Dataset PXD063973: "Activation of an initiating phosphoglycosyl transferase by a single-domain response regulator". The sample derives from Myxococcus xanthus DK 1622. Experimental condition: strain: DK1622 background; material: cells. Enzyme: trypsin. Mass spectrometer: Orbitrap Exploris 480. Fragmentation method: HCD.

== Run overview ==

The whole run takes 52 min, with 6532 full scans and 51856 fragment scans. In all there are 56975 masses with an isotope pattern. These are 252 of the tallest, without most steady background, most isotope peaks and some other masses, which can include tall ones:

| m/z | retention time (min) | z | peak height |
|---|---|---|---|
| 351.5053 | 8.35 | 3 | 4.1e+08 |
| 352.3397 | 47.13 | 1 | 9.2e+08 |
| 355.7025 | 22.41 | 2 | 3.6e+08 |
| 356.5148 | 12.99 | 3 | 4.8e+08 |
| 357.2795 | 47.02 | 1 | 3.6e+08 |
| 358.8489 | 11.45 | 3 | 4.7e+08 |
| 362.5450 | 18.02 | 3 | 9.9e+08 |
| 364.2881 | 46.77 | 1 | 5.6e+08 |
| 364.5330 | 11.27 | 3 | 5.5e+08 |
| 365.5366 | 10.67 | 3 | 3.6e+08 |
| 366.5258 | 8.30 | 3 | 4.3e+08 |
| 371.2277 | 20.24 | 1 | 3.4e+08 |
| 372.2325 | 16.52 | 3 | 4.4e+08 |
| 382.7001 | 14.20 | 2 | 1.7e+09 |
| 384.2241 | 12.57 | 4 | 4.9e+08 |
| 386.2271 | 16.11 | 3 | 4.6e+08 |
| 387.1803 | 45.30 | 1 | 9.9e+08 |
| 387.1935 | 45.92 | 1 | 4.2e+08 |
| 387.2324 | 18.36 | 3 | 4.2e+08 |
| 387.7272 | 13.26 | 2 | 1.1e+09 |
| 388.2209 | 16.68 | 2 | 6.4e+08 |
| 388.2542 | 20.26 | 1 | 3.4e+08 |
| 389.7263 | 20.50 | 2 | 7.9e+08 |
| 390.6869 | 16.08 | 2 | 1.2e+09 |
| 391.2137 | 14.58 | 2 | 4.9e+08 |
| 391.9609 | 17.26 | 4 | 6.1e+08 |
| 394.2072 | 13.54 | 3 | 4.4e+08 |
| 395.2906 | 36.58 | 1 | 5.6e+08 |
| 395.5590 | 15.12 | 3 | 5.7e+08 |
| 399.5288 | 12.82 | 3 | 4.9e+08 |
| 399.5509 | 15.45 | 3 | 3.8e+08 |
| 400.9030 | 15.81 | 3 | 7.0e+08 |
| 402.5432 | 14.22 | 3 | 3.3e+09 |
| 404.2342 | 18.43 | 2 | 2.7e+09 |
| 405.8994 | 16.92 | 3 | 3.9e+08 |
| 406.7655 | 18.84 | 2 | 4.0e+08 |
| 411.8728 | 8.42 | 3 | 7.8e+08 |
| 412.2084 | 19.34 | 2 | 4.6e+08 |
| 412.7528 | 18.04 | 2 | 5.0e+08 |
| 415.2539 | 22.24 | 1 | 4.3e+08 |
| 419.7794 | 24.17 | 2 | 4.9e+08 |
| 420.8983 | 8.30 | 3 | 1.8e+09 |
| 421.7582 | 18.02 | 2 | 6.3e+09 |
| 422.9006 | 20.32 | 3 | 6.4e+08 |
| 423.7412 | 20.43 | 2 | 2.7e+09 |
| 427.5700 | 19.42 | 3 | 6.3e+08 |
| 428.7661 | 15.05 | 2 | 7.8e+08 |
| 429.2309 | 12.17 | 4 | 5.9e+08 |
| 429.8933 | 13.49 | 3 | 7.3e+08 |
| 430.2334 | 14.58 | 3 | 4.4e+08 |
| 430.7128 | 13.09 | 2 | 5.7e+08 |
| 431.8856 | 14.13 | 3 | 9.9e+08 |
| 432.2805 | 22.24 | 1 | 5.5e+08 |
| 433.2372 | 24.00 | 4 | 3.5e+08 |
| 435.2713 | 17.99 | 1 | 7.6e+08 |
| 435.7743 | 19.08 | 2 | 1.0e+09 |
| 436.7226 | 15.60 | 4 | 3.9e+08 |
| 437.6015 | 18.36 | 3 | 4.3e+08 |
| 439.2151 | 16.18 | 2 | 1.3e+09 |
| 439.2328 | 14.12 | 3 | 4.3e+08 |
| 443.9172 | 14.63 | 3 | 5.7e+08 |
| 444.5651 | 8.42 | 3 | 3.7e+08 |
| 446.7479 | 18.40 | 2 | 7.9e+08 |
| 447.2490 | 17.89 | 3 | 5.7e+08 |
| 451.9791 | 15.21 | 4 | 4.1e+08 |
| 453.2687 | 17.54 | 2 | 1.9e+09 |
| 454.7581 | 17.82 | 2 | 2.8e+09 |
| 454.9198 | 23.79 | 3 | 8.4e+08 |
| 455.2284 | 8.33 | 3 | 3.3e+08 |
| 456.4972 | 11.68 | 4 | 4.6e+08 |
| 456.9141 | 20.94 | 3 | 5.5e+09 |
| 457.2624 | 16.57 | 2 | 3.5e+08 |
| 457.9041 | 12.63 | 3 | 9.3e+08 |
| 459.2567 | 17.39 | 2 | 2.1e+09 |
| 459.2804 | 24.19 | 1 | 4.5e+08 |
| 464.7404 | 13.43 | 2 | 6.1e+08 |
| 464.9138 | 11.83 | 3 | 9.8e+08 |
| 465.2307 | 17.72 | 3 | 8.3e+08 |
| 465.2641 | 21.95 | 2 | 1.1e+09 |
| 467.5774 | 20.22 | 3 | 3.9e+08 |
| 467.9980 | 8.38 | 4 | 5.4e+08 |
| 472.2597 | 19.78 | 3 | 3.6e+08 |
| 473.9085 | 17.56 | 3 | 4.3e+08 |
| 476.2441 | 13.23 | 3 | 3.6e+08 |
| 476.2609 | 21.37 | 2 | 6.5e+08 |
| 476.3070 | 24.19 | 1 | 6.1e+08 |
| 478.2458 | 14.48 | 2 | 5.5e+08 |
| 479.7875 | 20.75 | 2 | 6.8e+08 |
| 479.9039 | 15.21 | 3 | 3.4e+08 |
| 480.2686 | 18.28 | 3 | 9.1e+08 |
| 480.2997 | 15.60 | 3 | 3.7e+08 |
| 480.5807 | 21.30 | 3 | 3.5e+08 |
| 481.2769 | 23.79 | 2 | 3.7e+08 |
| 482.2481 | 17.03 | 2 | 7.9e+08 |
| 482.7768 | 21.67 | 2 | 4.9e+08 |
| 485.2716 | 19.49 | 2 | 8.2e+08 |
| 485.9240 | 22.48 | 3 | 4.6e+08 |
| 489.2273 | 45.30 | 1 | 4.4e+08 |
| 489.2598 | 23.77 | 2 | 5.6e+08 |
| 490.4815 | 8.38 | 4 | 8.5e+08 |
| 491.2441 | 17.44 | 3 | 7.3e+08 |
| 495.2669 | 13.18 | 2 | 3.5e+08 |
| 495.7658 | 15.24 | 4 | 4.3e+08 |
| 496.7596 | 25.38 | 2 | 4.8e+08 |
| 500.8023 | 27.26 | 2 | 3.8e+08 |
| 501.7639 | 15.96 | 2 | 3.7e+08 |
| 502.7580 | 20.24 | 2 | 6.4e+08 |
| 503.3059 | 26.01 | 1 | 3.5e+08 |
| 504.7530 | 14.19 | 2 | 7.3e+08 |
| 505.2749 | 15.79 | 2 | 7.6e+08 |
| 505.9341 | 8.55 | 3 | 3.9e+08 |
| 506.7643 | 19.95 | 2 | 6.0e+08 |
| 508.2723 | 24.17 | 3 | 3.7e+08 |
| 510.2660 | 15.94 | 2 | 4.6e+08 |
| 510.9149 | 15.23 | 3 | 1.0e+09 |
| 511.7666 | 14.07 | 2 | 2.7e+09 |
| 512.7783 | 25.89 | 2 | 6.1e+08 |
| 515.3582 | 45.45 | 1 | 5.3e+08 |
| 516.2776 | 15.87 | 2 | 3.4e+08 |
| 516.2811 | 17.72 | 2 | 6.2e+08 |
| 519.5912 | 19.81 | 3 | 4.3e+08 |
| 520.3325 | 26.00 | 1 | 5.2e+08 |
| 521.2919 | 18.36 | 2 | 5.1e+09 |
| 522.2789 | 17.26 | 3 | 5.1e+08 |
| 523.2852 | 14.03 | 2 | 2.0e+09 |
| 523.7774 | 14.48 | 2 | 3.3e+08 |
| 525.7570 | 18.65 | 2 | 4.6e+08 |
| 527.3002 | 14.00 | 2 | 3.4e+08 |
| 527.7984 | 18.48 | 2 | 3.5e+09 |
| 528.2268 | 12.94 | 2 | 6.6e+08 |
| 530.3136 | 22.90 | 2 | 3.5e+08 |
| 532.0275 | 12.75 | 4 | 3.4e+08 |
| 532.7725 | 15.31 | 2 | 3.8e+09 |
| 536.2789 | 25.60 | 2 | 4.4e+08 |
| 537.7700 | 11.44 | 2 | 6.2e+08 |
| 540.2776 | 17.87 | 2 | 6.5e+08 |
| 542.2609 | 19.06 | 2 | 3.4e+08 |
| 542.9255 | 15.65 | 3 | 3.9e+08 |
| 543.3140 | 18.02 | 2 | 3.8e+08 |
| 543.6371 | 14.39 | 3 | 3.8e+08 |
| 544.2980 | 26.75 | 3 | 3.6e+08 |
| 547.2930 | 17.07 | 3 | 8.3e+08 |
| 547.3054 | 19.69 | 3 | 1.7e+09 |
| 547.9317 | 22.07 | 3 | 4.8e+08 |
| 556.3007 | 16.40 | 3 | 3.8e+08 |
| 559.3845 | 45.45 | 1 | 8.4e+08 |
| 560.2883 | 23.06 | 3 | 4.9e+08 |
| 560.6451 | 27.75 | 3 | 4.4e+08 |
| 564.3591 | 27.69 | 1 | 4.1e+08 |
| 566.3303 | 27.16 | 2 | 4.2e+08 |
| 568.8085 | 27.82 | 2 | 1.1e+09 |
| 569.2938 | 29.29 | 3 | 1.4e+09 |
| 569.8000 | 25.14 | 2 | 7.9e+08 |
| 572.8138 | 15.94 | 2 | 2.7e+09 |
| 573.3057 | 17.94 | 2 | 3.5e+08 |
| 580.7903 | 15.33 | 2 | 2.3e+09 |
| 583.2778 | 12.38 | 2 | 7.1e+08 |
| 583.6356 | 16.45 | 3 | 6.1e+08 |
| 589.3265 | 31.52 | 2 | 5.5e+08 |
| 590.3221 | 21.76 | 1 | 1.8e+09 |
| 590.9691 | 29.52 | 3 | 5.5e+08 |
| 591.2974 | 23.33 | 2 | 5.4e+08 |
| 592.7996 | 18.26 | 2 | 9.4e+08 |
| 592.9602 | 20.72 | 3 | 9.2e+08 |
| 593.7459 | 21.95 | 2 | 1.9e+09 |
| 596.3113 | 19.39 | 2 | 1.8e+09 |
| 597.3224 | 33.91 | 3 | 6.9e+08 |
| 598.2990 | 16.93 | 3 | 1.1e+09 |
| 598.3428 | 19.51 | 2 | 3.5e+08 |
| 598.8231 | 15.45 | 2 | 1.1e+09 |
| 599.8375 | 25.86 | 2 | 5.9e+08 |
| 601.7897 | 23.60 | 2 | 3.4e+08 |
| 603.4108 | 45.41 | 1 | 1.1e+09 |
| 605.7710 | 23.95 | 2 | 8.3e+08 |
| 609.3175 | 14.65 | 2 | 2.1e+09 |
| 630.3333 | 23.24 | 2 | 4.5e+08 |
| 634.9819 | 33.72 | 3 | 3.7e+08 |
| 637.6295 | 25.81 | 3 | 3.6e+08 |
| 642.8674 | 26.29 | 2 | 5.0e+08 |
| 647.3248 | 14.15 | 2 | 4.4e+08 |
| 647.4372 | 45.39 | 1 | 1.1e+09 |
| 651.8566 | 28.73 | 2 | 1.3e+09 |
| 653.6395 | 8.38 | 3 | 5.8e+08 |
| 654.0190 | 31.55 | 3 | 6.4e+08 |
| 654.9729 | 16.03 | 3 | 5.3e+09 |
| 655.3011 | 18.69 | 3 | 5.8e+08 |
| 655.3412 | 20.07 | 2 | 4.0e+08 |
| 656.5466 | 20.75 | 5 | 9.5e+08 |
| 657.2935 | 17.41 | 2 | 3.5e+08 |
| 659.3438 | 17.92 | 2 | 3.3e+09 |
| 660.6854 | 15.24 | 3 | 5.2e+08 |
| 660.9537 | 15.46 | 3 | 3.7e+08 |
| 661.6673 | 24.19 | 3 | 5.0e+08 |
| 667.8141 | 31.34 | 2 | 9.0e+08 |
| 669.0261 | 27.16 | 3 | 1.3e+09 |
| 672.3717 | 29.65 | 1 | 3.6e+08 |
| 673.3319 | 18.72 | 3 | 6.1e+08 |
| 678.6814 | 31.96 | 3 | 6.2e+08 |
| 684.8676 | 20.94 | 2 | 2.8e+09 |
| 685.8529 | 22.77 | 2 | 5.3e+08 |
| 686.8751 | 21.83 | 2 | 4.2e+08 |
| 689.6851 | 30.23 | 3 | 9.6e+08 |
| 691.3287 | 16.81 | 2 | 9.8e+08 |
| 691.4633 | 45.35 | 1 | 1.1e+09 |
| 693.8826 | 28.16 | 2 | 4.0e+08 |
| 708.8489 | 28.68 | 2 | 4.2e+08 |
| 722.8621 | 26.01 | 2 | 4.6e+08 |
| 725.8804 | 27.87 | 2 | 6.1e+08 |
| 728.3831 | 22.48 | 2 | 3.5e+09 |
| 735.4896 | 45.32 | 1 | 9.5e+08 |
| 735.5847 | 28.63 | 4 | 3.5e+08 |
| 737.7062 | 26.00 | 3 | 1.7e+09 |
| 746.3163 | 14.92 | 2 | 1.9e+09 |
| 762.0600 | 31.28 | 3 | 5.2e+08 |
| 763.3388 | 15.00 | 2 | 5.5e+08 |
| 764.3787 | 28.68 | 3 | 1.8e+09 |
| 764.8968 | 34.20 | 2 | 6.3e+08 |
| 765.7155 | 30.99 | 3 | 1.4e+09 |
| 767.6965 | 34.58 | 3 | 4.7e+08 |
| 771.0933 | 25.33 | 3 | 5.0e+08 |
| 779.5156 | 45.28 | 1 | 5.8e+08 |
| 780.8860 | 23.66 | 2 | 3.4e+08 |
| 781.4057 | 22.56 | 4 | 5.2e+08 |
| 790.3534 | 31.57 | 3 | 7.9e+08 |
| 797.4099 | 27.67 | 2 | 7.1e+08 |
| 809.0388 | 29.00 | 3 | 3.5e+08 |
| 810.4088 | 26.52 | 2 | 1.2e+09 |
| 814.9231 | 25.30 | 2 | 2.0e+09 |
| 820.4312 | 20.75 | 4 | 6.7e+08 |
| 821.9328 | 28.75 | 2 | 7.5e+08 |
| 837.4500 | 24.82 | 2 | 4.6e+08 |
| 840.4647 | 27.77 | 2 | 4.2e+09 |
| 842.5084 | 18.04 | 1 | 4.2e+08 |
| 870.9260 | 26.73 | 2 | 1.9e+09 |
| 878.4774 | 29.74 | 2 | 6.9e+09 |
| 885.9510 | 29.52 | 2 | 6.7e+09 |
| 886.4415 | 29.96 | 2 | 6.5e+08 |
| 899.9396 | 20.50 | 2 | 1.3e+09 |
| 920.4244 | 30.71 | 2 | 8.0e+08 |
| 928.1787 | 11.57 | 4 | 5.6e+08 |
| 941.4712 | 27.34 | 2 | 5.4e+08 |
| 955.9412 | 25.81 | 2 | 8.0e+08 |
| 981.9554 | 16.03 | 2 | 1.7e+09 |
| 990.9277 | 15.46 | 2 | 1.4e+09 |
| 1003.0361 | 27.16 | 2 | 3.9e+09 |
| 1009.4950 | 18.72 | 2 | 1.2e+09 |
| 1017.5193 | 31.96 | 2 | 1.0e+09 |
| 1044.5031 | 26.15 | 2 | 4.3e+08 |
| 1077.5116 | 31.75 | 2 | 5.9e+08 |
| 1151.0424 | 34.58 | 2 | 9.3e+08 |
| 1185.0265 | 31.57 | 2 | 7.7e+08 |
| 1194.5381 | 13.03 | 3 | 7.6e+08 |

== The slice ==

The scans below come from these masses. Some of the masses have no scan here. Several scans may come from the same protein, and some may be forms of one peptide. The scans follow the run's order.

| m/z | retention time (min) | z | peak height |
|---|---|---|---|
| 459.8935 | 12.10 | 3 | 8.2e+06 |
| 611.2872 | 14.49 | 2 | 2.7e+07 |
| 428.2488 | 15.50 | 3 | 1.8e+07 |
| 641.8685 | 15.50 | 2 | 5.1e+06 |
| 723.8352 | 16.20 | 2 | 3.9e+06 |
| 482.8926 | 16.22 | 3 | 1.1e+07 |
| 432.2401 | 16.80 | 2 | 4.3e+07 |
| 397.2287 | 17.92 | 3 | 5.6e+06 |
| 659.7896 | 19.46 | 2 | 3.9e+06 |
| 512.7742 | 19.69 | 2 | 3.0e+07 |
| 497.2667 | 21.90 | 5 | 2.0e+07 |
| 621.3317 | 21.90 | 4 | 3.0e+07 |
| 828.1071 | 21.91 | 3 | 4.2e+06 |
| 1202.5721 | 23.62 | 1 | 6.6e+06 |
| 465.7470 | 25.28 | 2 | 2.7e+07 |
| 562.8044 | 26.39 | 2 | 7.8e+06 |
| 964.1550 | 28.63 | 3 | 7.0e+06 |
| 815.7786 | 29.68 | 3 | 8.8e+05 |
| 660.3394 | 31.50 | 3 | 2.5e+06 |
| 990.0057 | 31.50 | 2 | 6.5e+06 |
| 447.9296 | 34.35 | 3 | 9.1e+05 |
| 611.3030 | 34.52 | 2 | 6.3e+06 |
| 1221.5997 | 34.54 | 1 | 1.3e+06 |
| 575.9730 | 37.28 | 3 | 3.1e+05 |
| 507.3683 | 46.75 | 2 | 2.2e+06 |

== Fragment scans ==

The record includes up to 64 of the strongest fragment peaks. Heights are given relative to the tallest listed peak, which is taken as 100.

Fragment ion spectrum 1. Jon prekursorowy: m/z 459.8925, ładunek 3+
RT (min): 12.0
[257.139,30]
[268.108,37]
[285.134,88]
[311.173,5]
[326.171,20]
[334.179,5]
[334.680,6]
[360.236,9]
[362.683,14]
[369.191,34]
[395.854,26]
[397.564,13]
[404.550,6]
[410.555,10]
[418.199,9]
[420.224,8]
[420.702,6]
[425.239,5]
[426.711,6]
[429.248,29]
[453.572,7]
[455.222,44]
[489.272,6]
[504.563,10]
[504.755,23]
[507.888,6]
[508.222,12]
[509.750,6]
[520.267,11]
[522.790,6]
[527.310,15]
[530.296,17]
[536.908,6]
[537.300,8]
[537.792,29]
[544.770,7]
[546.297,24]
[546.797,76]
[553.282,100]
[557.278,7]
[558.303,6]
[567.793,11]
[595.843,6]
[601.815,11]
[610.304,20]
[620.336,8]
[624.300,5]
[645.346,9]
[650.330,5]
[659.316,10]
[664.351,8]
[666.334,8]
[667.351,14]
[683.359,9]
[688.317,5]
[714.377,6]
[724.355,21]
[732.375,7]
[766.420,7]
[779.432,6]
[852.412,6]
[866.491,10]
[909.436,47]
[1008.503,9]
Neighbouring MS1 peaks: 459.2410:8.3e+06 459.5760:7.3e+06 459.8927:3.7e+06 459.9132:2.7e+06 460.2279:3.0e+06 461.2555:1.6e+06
Match: ASNPVGQGFC[Carbamidomethyl]GKR (confidence 0.99)
Protein: DUF2169 domain-containing protein (MXAN_2096, Q1DAJ9)
Fragment assignments:
NPV internal: 311.173
y3: 360.236
y6^2: 362.683
y10^3: 369.191
y7-NH3^2: 418.199
y7^2: 426.711
y8^2: 455.222
y9^2: 504.755
y4: 520.267
y10-NH3^2: 544.770
y10^2: 553.282
y11^2: 610.304
y6: 724.355
y7: 852.412
y8: 909.436
y9: 1008.503

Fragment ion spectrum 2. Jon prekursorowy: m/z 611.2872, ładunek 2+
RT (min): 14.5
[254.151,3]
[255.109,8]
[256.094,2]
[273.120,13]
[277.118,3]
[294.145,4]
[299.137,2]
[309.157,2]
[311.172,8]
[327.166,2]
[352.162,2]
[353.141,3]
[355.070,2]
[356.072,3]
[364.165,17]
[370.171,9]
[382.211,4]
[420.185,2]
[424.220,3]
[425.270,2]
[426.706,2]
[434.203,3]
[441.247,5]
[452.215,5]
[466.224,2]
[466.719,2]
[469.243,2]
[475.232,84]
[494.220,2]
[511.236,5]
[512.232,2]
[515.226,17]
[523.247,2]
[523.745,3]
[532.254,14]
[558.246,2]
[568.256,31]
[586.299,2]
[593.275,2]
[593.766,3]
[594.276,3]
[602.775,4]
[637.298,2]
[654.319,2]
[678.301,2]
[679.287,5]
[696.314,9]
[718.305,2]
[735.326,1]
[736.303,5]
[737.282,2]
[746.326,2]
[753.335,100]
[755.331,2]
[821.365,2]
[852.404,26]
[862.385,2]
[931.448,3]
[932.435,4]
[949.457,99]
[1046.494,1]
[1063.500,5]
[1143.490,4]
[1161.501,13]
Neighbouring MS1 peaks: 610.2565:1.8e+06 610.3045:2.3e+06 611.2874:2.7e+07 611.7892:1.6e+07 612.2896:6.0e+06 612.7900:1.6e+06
Compared with scan 1, the neutral mass is about 156.10 Da lighter. Moved by the same mass: scan 1's y4 to 364.165 (y3 here), y6 to 568.256 (y5 here), y7 to 696.314 (y6 here), y8 to 753.335 (y7 here), y9 to 852.404 (y8 here).
Match: ASNPVGQGFC[Carbamidomethyl]GK (confidence 0.99)
Protein: DUF2169 domain-containing protein (MXAN_2096, Q1DAJ9)
Fragment assignments:
PVG internal: 254.151
b3-H2O: 255.109
b3-NH3: 256.094
b3: 273.120
SNP internal: 299.137
NPV internal: 311.172
b4-H2O: 352.162
y3: 364.165
b4: 370.171
PVGQ internal: 382.211
y8^2: 426.706
a5: 441.247
b5-NH3: 452.215
y9-NH3^2: 466.719
b5: 469.243
y9^2: 475.232
y4: 511.236
y10-NH3^2: 523.745
y10^2: 532.254
y5: 568.256
PVGQGF internal: 586.299
prec-NH3^2: 602.775
b7-NH3: 637.298
b7: 654.319
y6-NH3: 679.287
y6: 696.314
y7-NH3: 736.303
y7: 753.335
y8: 852.404
y9-NH3: 932.435
y9: 949.457
y10: 1063.500

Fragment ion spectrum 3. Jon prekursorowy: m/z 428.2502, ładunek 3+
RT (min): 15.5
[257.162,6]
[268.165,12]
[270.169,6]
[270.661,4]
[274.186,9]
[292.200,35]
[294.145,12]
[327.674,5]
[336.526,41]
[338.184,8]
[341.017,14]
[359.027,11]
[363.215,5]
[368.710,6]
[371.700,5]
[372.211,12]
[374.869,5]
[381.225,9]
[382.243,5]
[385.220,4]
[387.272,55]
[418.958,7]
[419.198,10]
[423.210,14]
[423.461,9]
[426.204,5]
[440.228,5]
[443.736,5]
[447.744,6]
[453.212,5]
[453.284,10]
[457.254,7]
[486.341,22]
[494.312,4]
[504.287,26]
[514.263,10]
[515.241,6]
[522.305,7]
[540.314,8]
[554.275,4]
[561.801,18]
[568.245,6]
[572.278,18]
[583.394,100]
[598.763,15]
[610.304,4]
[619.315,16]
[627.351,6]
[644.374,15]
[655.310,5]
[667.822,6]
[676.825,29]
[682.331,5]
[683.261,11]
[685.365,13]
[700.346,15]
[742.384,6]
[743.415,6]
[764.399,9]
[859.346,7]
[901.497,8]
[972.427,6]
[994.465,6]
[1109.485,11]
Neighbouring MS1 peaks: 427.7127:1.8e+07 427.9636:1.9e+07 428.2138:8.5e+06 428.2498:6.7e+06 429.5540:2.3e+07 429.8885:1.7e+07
Match: GKPVASC[Carbamidomethyl]PVLVR (confidence 0.99)
Protein: DUF2169 domain-containing protein (MXAN_2096, Q1DAJ9)
Fragment assignments:
y2-NH3: 257.162
PVA internal: 268.165
b6^2: 270.661
y2: 274.186
y5^2: 292.200
y6^2: 372.211
b4: 382.243
y3: 387.272
b9-NH3^2: 440.228
b5: 453.284
y4: 486.341
b6-H2O: 522.305
b6: 540.314
y5: 583.394
b7-H2O: 682.331
b7: 700.346
y6: 743.415
y8: 901.497

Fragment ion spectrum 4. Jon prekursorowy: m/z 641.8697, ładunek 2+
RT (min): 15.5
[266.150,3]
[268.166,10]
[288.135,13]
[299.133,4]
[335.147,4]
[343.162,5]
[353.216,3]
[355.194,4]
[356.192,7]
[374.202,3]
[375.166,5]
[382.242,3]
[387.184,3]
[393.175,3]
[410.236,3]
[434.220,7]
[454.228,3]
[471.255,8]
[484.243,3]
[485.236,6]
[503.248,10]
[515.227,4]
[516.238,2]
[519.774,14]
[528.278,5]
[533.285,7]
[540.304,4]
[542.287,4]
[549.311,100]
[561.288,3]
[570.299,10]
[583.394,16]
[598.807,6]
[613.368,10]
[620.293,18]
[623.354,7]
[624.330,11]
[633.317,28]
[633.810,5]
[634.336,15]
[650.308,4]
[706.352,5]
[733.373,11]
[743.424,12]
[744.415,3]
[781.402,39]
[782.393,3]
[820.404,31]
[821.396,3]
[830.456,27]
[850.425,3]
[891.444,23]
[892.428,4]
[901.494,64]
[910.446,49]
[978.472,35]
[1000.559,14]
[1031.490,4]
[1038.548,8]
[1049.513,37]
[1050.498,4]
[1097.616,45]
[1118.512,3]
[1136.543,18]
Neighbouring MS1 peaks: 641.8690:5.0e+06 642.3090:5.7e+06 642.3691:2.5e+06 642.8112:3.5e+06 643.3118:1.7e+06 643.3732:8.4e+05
Same neutral mass as scan 3, in a different charge state and at about the same time. Shared peaks include scan 3's b4, y5, y6 and y8.
Match: GKPVASC[Carbamidomethyl]PVLVR (confidence 0.99)
Protein: DUF2169 domain-containing protein (MXAN_2096, Q1DAJ9)
Fragment assignments:
b3-NH3: 266.150
PVA internal: 268.166
b4: 382.242
PVASC[Carbamidomethyl] internal: 515.227
y10^2: 549.311
y5: 583.394
y6: 743.424
y7: 830.456
y8: 901.494
y9: 1000.559
y10: 1097.616
Further peaks fit a co-eluting peptide: FSASASLSQEEK (2+), giving b4 393.175, y5 620.293, y6 733.373, y7 820.404, y8 891.444, y9 978.472, y10 1049.513, y11 1136.543

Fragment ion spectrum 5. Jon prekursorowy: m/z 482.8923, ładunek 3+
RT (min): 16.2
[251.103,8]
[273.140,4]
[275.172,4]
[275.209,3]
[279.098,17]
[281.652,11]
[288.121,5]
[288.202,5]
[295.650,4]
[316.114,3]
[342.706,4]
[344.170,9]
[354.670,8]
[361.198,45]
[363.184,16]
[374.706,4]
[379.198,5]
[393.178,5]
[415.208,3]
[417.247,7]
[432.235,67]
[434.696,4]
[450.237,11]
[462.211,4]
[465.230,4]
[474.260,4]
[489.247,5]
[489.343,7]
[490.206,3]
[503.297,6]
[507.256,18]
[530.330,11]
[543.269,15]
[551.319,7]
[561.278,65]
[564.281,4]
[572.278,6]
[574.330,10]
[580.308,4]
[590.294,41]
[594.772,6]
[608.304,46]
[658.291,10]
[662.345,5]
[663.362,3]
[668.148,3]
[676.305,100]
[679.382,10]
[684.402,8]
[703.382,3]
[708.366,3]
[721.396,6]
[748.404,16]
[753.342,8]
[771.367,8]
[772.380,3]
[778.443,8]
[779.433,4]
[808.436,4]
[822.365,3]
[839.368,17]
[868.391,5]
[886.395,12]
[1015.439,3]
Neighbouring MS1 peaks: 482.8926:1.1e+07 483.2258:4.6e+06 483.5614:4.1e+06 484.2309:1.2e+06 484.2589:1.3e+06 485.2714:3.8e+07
Match: KSYAGTYDEAWR (confidence 0.99)
Protein: DUF2169 domain-containing protein (MXAN_2096, Q1DAJ9)
Fragment assignments:
SY internal: 251.103
YD internal: 279.098
b6-H2O^2: 295.650
DEA internal: 316.114
y2-NH3: 344.170
y2: 361.198
b3: 379.198
YAGT internal: 393.178
y3-NH3: 415.208
y3: 432.235
b8-H2O^2: 434.696
b4: 450.237
b5-H2O: 489.247
b5: 507.256
y4-H2O: 543.269
y4: 561.278
a6: 580.308
b6-H2O: 590.294
b6: 608.304
y5-H2O: 658.291
y5: 676.305
b7: 771.367
y6: 839.368
b8-H2O: 868.391
b8: 886.395
b9: 1015.439

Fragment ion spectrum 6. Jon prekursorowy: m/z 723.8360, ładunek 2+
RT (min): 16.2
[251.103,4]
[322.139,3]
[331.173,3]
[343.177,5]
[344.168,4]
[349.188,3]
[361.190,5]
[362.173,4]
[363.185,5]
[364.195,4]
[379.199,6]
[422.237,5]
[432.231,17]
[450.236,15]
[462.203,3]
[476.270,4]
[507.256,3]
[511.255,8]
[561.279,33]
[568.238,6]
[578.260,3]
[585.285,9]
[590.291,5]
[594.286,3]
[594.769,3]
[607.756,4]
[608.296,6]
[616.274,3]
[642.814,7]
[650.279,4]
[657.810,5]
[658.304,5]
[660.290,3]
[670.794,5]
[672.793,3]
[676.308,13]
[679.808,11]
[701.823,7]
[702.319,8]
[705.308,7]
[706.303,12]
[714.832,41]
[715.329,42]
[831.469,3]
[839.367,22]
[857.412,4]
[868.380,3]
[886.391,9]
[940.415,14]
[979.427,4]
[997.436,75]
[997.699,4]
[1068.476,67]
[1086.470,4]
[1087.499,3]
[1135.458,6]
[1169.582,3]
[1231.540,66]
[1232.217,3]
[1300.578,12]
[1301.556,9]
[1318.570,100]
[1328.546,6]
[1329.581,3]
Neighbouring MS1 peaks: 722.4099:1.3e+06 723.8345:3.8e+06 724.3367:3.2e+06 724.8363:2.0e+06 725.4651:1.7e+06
Same neutral mass as scan 5, at another charge and at about the same time. Shared peaks include that scan's b3, b4, b5, b8, y3, y4, y5 and y6.
Match: KSYAGTYDEAWR (confidence 0.99)
Protein: DUF2169 domain-containing protein (MXAN_2096, Q1DAJ9)
Fragment assignments:
SY internal: 251.103
SYA internal: 322.139
y2-NH3: 344.168
b3-H2O: 361.190
b3-NH3: 362.173
b3: 379.199
a4: 422.237
y3: 432.231
b4: 450.236
y7-NH3^2: 462.203
b5: 507.256
y4: 561.279
b6-H2O: 590.291
y10-NH3^2: 607.756
y10^2: 616.274
y5: 676.308
prec-H2O^2: 714.832
prec-NH3^2: 715.329
y6: 839.367
b8-H2O: 868.380
b8: 886.391
y7: 940.415
y8-H2O: 979.427
y8: 997.436
y9: 1068.476
b10: 1086.470
y10: 1231.540
y11-NH3: 1301.556
y11: 1318.570

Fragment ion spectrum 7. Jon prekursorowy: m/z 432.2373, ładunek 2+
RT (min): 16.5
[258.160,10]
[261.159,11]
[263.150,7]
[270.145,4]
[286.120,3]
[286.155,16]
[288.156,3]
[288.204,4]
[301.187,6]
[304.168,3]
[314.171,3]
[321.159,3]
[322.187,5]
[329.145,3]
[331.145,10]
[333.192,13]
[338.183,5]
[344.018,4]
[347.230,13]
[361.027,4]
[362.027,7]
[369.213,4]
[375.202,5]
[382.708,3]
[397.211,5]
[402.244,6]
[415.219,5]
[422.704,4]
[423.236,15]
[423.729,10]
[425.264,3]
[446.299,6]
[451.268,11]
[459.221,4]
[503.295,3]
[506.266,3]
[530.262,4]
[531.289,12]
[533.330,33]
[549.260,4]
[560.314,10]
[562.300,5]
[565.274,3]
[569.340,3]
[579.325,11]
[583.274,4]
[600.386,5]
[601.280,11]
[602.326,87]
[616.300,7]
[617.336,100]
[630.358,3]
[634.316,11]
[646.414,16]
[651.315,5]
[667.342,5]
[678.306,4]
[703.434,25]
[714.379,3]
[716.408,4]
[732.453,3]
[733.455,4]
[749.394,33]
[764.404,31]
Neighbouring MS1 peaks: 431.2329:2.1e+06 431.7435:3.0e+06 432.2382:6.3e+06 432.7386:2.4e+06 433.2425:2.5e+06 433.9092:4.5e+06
Match: C[Carbamidomethyl]GLSVTVK (confidence 0.85)
Protein: DUF2169 domain-containing protein (MXAN_2096, Q1DAJ9)
Fragment assignments:
SVT-H2O internal: 270.145
SVT internal: 288.156
b3: 331.145
y3: 347.230
prec-H2O^2: 423.236
prec-NH3^2: 423.729
y4: 446.299
y5: 533.330
y6: 646.414
y7: 703.434

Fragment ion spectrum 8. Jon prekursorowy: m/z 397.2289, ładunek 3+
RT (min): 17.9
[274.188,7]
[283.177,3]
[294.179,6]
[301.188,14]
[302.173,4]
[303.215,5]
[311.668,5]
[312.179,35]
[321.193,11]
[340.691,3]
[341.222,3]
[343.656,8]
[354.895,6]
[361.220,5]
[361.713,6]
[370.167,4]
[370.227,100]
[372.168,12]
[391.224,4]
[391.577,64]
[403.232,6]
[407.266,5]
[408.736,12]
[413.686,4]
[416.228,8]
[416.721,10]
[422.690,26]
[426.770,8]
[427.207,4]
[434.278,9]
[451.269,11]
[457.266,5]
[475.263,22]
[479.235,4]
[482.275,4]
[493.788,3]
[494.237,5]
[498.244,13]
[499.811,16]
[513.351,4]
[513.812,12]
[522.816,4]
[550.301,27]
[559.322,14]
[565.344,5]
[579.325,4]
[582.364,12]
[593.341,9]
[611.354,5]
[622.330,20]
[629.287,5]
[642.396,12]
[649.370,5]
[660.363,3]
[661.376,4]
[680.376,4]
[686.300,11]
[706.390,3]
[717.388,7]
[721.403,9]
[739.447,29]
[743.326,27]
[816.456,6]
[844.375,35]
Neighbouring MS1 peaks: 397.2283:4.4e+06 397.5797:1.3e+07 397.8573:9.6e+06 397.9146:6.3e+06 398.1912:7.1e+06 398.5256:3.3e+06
Match: QVIQVFGDRK (confidence 0.90)
Protein: DUF2169 domain-containing protein (MXAN_2096, Q1DAJ9)
Fragment assignments:
y2: 303.215
y5^2: 311.668
b3: 341.222
prec-H2O^3: 391.224
y7-H2O^2: 416.228
y7-NH3^2: 416.721
b4-H2O: 451.269
y4: 475.263
y5: 622.330
y6: 721.403
Further peaks fit a co-eluting peptide: FSITGGMADHR (3+), giving y2 312.179, y3 427.207, y4 498.244, y5 629.287, y7 743.326, y8 844.375

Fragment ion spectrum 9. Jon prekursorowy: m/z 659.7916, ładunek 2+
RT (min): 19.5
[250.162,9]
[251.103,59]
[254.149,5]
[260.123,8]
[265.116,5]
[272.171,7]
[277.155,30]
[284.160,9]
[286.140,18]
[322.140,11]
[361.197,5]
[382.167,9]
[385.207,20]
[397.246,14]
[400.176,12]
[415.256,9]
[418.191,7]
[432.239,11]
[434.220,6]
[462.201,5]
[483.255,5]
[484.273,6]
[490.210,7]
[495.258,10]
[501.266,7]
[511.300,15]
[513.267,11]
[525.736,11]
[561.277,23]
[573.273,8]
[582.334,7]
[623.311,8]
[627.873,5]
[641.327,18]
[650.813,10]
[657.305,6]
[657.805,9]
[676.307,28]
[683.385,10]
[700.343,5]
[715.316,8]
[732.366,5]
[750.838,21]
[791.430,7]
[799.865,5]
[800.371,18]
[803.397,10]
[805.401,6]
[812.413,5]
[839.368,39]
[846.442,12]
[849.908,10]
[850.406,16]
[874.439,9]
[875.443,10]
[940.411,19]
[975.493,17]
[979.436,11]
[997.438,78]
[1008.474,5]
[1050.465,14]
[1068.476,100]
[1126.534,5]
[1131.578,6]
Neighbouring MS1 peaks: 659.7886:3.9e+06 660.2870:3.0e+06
Compared with scan 5, this peptide measures about 128.09 Da lighter. Shared peaks include scan 5's y2, y3, y4, y5 and y6.
Match: SYAGTYDEAWR (confidence 0.99)
Protein: DUF2169 domain-containing protein (MXAN_2096, Q1DAJ9)
Fragment assignments:
b2: 251.103
TY internal: 265.116
b3: 322.140
y2: 361.197
y3: 432.239
b5-H2O: 462.201
y9-H2O^2: 525.736
y4: 561.277
y5: 676.307
y6: 839.368
y7: 940.411
y8-H2O: 979.436
y8: 997.438
y9-H2O: 1050.465
y9: 1068.476

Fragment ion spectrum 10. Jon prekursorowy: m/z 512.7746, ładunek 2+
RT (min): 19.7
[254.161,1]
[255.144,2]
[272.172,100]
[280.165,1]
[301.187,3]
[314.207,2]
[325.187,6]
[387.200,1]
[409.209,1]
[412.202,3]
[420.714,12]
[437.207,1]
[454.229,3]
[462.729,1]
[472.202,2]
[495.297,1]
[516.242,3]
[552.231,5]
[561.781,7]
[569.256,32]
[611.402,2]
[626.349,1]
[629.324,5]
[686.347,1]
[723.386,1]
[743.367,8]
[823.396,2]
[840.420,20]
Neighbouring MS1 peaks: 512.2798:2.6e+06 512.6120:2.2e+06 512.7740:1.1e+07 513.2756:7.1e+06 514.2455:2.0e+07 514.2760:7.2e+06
Match: ALPNLEDPR (confidence 0.99)
Protein: DUF2169 domain-containing protein (MXAN_2096, Q1DAJ9)
Fragment assignments:
y2-H2O: 254.161
y2-NH3: 255.144
y2: 272.172
LPN internal: 325.187
y3: 387.200
y7-NH3^2: 412.202
y7^2: 420.714
PNLE internal: 454.229
NLED internal: 472.202
y4: 516.242
PNLED internal: 569.256
y5: 629.324
y6: 743.367
y7-NH3: 823.396
y7: 840.420

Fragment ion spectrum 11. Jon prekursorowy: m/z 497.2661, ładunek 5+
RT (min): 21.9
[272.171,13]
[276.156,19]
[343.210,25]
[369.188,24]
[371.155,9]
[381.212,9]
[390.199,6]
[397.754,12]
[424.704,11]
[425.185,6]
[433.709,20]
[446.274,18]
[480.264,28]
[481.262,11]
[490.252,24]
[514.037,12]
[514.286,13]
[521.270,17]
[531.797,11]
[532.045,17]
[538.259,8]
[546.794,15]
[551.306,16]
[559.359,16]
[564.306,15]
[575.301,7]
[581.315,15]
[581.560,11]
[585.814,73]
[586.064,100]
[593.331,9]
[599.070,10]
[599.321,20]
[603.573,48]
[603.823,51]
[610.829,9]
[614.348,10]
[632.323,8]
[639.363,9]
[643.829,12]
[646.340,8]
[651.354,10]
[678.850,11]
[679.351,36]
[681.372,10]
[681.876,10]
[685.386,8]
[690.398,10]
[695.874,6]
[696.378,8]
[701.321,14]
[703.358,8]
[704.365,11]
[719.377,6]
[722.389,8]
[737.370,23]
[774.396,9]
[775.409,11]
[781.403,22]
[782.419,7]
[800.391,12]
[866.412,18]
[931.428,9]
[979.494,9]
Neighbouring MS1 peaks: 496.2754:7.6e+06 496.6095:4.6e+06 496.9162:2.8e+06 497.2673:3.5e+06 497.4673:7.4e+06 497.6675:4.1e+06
Match: AASEAHLLKPGTDVLLEGEAHAPR (confidence 0.99)
Protein: DUF2169 domain-containing protein (MXAN_2096, Q1DAJ9)
Fragment assignments:
y2: 272.171
y5^2: 276.156
y3: 343.210
y7^2: 369.188
PGTD internal: 371.155
y8-H2O^2: 424.704
y8^2: 433.709
y4: 480.264
y9^2: 490.252
y15^3: 521.270
y10^2: 546.794
y5: 551.306
y18^3: 639.363
b13^2: 646.340
b14^2: 695.874
b14^2 M+1: 696.378
y13^2: 704.365
y7: 737.370
b8-H2O: 775.409
y15^2: 781.403
y8: 866.412
y9: 979.494
Further peaks fit a co-eluting peptide: VTKADVVAALEGGEK (3+), giving y4 390.199, b6 614.348, y6 632.323, y7 703.358, y8 774.396

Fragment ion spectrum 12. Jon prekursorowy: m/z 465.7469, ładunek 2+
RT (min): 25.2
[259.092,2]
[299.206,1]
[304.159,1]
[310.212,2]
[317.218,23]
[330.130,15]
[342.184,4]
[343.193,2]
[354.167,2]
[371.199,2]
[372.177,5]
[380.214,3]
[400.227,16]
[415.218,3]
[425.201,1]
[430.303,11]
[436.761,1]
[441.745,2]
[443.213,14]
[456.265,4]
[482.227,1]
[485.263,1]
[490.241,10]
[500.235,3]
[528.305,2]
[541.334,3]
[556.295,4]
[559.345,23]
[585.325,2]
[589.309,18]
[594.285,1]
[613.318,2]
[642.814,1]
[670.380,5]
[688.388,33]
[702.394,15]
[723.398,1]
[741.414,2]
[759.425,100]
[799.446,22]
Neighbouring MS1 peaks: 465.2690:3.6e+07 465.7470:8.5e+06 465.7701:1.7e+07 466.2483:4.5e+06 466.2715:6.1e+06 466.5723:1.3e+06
Match: MPLVWER (confidence 0.99)
Protein: DUF2169 domain-containing protein (MXAN_2096, Q1DAJ9)
Fragment assignments:
y2: 304.159
PLV internal: 310.212
b3: 342.184
y6^2: 400.227
y3: 490.241
y4: 589.309
y5: 702.394
y6: 799.446
Further peaks fit a co-eluting peptide: GLAEEILGK (2+), giving y3 317.218, y4 430.303, b5 500.235, y5 559.345, b6 613.318, y6 688.388, y7 759.425

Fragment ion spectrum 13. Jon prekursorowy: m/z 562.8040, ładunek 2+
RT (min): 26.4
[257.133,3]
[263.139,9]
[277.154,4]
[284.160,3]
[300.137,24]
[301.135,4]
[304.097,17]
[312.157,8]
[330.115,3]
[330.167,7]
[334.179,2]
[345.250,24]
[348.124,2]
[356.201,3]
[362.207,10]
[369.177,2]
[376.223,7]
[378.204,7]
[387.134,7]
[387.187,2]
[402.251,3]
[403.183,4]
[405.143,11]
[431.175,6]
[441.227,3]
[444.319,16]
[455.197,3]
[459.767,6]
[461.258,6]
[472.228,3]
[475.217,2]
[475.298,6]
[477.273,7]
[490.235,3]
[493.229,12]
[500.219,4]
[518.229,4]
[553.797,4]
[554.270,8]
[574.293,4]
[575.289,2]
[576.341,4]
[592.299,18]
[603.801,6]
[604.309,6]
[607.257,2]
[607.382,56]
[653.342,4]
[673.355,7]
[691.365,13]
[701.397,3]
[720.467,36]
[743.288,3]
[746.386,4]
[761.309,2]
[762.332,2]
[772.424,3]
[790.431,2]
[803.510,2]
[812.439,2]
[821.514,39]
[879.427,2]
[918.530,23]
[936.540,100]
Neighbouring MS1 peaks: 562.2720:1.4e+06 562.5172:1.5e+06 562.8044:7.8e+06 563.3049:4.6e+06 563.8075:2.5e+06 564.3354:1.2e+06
Match: GMDTLYVVVK (confidence 0.99)
Protein: DUF2169 domain-containing protein (MXAN_2096, Q1DAJ9)
Fragment assignments:
YV internal: 263.139
LY internal: 277.154
b3: 304.097
DTL-H2O internal: 312.157
DTL internal: 330.167
y3: 345.250
MDT internal: 348.124
YVV internal: 362.207
LYV internal: 376.223
TLY internal: 378.204
b4-H2O: 387.134
b4: 405.143
y4: 444.319
y8-H2O^2: 459.767
TLYV internal: 477.273
a5: 490.235
DTLY internal: 493.229
b5-H2O: 500.219
b5: 518.229
prec-H2O^2: 553.797
y5: 607.382
y6: 720.467
y7-H2O: 803.510
y7: 821.514
b8: 879.427
y8-H2O: 918.530
y8: 936.540

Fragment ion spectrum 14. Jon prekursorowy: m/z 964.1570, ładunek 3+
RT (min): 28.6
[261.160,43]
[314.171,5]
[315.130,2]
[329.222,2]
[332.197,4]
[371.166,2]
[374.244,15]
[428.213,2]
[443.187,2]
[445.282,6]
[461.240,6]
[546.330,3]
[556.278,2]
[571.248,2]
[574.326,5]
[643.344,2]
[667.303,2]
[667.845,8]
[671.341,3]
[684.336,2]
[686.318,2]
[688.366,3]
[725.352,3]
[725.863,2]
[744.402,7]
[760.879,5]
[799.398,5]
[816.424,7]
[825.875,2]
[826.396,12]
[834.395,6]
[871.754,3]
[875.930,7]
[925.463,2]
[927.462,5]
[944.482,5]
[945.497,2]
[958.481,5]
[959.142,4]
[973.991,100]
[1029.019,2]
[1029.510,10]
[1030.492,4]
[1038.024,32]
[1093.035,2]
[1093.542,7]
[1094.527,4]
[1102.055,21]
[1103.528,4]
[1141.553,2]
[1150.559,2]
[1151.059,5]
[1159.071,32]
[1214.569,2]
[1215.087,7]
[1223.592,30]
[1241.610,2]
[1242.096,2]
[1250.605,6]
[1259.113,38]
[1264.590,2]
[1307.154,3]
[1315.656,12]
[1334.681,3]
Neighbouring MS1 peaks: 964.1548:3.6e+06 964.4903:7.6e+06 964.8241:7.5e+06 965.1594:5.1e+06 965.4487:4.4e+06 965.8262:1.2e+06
Match: LFIAENQQPVVMADTFRGEPGQSSIR (confidence 0.99)
Protein: DUF2169 domain-containing protein (MXAN_2096, Q1DAJ9)
Fragment assignments:
b2: 261.160
IAE internal: 314.171
AEN internal: 315.130
FIA internal: 332.197
NQQ internal: 371.166
b3: 374.244
IAEN internal: 428.213
AENQ internal: 443.187
b4: 445.282
FIAE internal: 461.240
a5: 546.330
b5: 574.326
y12^2: 667.845
b6-NH3: 671.341
b6: 688.366
y13^2: 725.352
y7: 744.402
y14^2: 760.879
b7-NH3: 799.398
b7: 816.424
y15^2: 826.396
y16^2: 875.930
y17^2: 925.463
b8-NH3: 927.462
b8: 944.482
prec-NH3^3: 958.481
y18^2: 973.991
y19-H2O^2: 1029.019
y19-NH3^2: 1029.510
y19^2: 1038.024
y20-H2O^2: 1093.035
y20-NH3^2: 1093.542
y20^2: 1102.055
y21-NH3^2: 1150.559
b21^2: 1151.059
y21^2: 1159.071
b22^2: 1215.087
y22^2: 1223.592
y23-NH3^2: 1250.605
y23^2: 1259.113
y24-NH3^2: 1307.154
y24^2: 1315.656
y12: 1334.681

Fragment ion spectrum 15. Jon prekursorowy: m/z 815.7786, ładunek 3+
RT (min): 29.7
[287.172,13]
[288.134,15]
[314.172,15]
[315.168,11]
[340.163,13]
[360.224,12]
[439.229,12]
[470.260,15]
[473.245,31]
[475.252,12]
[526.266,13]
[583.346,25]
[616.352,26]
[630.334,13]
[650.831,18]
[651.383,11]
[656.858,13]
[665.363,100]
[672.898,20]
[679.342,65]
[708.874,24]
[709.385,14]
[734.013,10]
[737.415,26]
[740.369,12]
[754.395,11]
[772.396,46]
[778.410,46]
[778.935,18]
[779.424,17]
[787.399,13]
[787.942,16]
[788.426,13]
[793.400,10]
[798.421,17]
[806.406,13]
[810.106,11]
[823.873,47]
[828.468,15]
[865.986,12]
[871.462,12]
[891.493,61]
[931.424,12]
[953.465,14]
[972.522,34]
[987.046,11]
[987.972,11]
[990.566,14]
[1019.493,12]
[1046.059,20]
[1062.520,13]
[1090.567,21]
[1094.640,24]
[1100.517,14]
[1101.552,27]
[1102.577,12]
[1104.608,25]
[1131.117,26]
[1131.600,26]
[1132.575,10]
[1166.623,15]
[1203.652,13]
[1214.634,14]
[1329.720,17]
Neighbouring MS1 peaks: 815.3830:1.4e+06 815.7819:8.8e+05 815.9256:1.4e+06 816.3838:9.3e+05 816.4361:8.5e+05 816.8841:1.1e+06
Match: IAGLFERPPLHLETVGLEPGSGR (confidence 0.99)
Protein: DUF2169 domain-containing protein (MXAN_2096, Q1DAJ9)
Fragment assignments:
y5: 473.245
b11^2: 616.352
b12^2: 672.898
b13^2: 737.415
y8-H2O: 754.395
y8: 772.396
b14-H2O^2: 778.935
b14-NH3^2: 779.424
b14^2: 787.942
prec-NH3^3: 810.106
b15-H2O^2: 828.468
b16^2: 865.986
y9: 871.462
y10: 972.522
b18^2: 987.046
y19^2: 1046.059
b10: 1094.640
y11: 1101.552
y20^2: 1102.577
y21^2: 1131.117
y22^2: 1166.623
y12: 1214.634

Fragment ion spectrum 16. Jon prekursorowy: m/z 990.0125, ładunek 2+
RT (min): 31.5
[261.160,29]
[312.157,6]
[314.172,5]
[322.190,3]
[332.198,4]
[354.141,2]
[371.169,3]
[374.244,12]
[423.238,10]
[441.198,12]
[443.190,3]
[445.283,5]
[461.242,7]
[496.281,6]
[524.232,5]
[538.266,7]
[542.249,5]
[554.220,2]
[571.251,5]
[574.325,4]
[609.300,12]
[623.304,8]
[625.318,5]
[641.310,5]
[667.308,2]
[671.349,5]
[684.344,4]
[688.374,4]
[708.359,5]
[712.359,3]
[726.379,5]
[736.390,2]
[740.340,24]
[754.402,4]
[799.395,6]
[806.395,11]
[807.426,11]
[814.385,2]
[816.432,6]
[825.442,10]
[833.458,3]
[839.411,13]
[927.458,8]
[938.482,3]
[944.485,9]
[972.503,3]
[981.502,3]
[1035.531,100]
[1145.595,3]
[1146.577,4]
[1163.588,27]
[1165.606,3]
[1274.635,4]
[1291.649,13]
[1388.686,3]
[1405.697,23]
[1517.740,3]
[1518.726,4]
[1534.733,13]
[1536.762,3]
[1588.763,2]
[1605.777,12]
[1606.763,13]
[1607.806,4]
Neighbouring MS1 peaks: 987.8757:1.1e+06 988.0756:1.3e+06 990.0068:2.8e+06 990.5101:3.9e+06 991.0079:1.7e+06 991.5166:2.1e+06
Compared with scan 14, this peptide measures about 911.44 Da lighter. The peaks in common include that scan's b2, b3, b4, b5, b6, b7 and b8. Moved by the same mass: that scan's y12 to 423.238 (y3 here).
Match: LFIAENQQPVVMADTFR (confidence 0.90)
Protein: DUF2169 domain-containing protein (MXAN_2096, Q1DAJ9)
Fragment assignments:
b2: 261.160
IAE internal: 314.172
y2: 322.190
FIA internal: 332.198
NQQ internal: 371.169
b3: 374.244
y3: 423.238
AENQ internal: 443.190
b4: 445.283
FIAE internal: 461.242
y4: 538.266
b5: 574.325
y5: 609.300
b6-NH3: 671.349
b6: 688.374
y6: 740.340
b7-NH3: 799.395
b7: 816.432
y7: 839.411
b8-NH3: 927.458
y8: 938.482
b8: 944.485
prec-NH3^2: 981.502
y9: 1035.531
y10-H2O: 1145.595
y10-NH3: 1146.577
y10: 1163.588
y11-NH3: 1274.635
y11: 1291.649
y12-NH3: 1388.686
y12: 1405.697
y13: 1534.733
y14-NH3: 1588.763
y14: 1605.777

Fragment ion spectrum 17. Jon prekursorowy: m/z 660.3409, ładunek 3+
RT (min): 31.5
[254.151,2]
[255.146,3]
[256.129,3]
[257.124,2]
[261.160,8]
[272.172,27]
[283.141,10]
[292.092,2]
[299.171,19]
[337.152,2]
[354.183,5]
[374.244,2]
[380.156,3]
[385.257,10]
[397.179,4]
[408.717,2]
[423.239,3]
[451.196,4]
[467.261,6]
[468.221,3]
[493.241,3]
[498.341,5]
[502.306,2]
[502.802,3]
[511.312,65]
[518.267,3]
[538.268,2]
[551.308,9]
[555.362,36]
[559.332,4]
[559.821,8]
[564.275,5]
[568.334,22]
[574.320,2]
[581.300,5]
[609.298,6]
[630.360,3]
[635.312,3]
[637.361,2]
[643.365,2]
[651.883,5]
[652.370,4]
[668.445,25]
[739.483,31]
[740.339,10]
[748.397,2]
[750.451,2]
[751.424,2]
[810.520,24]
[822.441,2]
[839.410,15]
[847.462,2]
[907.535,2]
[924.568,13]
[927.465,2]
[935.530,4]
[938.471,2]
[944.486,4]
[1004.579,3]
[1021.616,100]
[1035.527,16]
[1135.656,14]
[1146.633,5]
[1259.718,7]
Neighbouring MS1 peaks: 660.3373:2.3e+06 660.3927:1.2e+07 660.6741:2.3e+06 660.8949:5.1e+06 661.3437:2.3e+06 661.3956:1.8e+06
Same neutral mass as scan 16, at another charge and at about the same time. Shared peaks include scan 16's b8, y3, y4, y5, y6, y7, y8 and y9.
Match: LFIAENQQPVVMADTFR (confidence 0.90)
Protein: DUF2169 domain-containing protein (MXAN_2096, Q1DAJ9)
Fragment assignments:
b2: 261.160
b3: 374.244
y3: 423.239
y9^2: 518.267
y4: 538.268
b5: 574.320
y5: 609.298
y6: 740.339
y7: 839.410
b8-NH3: 927.465
y8: 938.471
b8: 944.486
y9: 1035.527
Further peaks fit a co-eluting peptide: ALNPNAALGLIPR (2+), giving y2 272.172, b3 299.171, y3 385.257, y4 498.341, y5 555.362, b6 581.300, y6 668.445, y7 739.483, y8 810.520, b9 822.441, y9 924.568, b10 935.530, y10 1021.616, y11 1135.656

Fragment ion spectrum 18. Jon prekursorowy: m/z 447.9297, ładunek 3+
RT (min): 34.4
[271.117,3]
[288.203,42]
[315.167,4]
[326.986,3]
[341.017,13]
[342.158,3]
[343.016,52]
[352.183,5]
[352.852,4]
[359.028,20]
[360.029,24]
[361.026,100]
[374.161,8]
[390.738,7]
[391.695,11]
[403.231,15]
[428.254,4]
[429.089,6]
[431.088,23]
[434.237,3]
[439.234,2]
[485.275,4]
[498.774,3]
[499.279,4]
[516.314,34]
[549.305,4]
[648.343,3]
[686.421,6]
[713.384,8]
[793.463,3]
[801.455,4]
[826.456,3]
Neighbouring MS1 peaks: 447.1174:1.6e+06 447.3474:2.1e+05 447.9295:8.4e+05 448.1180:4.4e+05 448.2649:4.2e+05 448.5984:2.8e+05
Match: AKDLLDGILDLR (confidence 0.99)
Protein: DUF2326 domain-containing protein (MXAN_1905, Q1DB23)
Fragment assignments:
y2: 288.203
b3: 315.167
y3: 403.231
b4: 428.254
y4: 516.314
y6: 686.421
b7: 713.384
y7: 801.455

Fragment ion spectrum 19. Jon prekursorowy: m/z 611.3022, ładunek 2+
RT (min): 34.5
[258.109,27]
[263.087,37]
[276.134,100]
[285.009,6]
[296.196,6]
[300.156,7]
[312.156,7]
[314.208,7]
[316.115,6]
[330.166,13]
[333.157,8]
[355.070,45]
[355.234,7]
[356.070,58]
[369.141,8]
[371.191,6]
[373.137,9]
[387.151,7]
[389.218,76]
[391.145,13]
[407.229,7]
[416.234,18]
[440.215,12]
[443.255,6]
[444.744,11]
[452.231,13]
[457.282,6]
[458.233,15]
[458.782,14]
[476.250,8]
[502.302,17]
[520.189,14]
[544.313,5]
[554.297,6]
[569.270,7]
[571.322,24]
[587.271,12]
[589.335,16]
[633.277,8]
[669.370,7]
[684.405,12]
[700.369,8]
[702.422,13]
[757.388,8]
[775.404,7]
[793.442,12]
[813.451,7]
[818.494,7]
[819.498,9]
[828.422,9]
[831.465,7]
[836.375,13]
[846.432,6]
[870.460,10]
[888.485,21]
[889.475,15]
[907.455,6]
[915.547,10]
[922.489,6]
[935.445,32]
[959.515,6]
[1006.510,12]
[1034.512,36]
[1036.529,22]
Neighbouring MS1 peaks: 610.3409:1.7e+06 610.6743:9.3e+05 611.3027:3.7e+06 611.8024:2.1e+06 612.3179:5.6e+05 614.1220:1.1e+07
Match: FQLLSLEGAED (confidence 0.99)
Protein: DUF2169 domain-containing protein (MXAN_2096, Q1DAJ9)
Fragment assignments:
EGA internal: 258.109
y2: 263.087
b2: 276.134
LLS-H2O internal: 296.196
LEG internal: 300.156
SLE-H2O internal: 312.156
LLS internal: 314.208
y3-H2O: 316.115
SLE internal: 330.166
QLL internal: 355.234
LEGA internal: 371.191
y4-H2O: 373.137
EGAE internal: 387.151
b3: 389.218
y4: 391.145
b4: 502.302
y5: 520.189
b5-H2O: 571.322
b5: 589.335
y6: 633.277
b6-H2O: 684.405
b6: 702.422
b7-H2O: 813.451
b7: 831.465
b8: 888.485
b9: 959.515

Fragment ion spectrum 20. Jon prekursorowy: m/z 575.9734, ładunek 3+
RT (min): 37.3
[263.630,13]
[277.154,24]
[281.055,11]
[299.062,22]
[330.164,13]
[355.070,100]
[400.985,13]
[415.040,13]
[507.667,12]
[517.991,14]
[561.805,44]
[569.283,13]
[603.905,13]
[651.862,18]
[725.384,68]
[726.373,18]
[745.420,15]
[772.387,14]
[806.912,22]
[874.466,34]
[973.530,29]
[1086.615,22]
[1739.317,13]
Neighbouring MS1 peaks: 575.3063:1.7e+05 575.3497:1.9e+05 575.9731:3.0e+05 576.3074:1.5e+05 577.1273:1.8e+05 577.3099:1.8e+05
Match: IYFSEIVEDVIDRK (confidence 0.90)
Protein: DUF2326 domain-containing protein (MXAN_1905, Q1DB23)
Fragment assignments:
b2: 277.154
SEI internal: 330.164
y12^2: 725.384
y6: 745.420
y13^2: 806.912
y7: 874.466
y8: 973.530
y9: 1086.615

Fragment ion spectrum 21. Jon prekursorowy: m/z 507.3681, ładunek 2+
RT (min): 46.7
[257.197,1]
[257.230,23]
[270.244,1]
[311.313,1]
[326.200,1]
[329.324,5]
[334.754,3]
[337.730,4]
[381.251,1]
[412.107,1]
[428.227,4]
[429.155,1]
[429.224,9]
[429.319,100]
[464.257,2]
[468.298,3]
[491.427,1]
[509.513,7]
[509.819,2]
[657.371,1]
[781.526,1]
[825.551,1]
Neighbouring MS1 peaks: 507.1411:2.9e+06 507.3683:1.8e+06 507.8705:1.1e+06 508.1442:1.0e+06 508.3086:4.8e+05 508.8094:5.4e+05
Match: unidentified

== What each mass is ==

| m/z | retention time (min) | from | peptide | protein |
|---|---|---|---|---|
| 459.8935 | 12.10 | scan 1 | ASNPVGQGFC[Carbamidomethyl]GKR | DUF2169 domain-containing protein (Q1DAJ9) |
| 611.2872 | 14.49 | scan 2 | ASNPVGQGFC[Carbamidomethyl]GK | DUF2169 domain-containing protein (Q1DAJ9) |
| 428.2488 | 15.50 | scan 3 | GKPVASC[Carbamidomethyl]PVLVR | DUF2169 domain-containing protein (Q1DAJ9) |
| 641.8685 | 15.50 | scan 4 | GKPVASC[Carbamidomethyl]PVLVR | DUF2169 domain-containing protein (Q1DAJ9) |
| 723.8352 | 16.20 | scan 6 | KSYAGTYDEAWR | DUF2169 domain-containing protein (Q1DAJ9) |
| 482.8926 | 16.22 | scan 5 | KSYAGTYDEAWR | DUF2169 domain-containing protein (Q1DAJ9) |
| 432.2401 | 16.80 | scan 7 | C[Carbamidomethyl]GLSVTVK | DUF2169 domain-containing protein (Q1DAJ9) |
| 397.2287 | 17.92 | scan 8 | QVIQVFGDRK | DUF2169 domain-containing protein (Q1DAJ9) |
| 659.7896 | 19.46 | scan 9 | SYAGTYDEAWR | DUF2169 domain-containing protein (Q1DAJ9) |
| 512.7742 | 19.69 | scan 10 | ALPNLEDPR | DUF2169 domain-containing protein (Q1DAJ9) |
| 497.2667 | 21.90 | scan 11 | AASEAHLLKPGTDVLLEGEAHAPR | DUF2169 domain-containing protein (Q1DAJ9) |
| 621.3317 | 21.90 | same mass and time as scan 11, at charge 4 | AASEAHLLKPGTDVLLEGEAHAPR | DUF2169 domain-containing protein (Q1DAJ9) |
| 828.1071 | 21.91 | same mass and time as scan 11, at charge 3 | AASEAHLLKPGTDVLLEGEAHAPR | DUF2169 domain-containing protein (Q1DAJ9) |
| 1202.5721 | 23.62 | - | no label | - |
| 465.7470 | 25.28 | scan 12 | MPLVWER | DUF2169 domain-containing protein (Q1DAJ9) |
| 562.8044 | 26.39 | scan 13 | GMDTLYVVVK | DUF2169 domain-containing protein (Q1DAJ9) |
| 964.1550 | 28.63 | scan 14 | LFIAENQQPVVMADTFRGEPGQSSIR | DUF2169 domain-containing protein (Q1DAJ9) |
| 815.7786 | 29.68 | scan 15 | IAGLFERPPLHLETVGLEPGSGR | DUF2169 domain-containing protein (Q1DAJ9) |
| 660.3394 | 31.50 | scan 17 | LFIAENQQPVVMADTFR | DUF2169 domain-containing protein (Q1DAJ9) |
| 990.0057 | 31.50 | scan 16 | LFIAENQQPVVMADTFR | DUF2169 domain-containing protein (Q1DAJ9) |
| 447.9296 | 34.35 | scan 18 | AKDLLDGILDLR | DUF2326 domain-containing protein (Q1DB23) |
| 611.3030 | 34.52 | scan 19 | FQLLSLEGAED | DUF2169 domain-containing protein (Q1DAJ9) |
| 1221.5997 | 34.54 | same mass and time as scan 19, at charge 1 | FQLLSLEGAED | DUF2169 domain-containing protein (Q1DAJ9) |
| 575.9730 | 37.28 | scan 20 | IYFSEIVEDVIDRK | DUF2326 domain-containing protein (Q1DB23) |
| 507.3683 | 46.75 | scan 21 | no label | - |

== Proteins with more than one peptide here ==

- Scans 1, 2, 3, 4, 5, 6, 7, 8, 9, 10, 11, 12, 13, 14, 15, 16, 17 and 19: 15 peptides of DUF2169 domain-containing protein (MXAN_2096, Q1DAJ9). These scans cover residues 22-31, 41-102, 108-117, 136-142, 159-171, 180-188, 214-225, 278-308 and 331-341 of its 341 residues.
- Scans 18 and 20: 2 peptides of DUF2326 domain-containing protein (MXAN_1905, Q1DB23). These scans cover residues 132-143 and 449-462 of its 597 residues.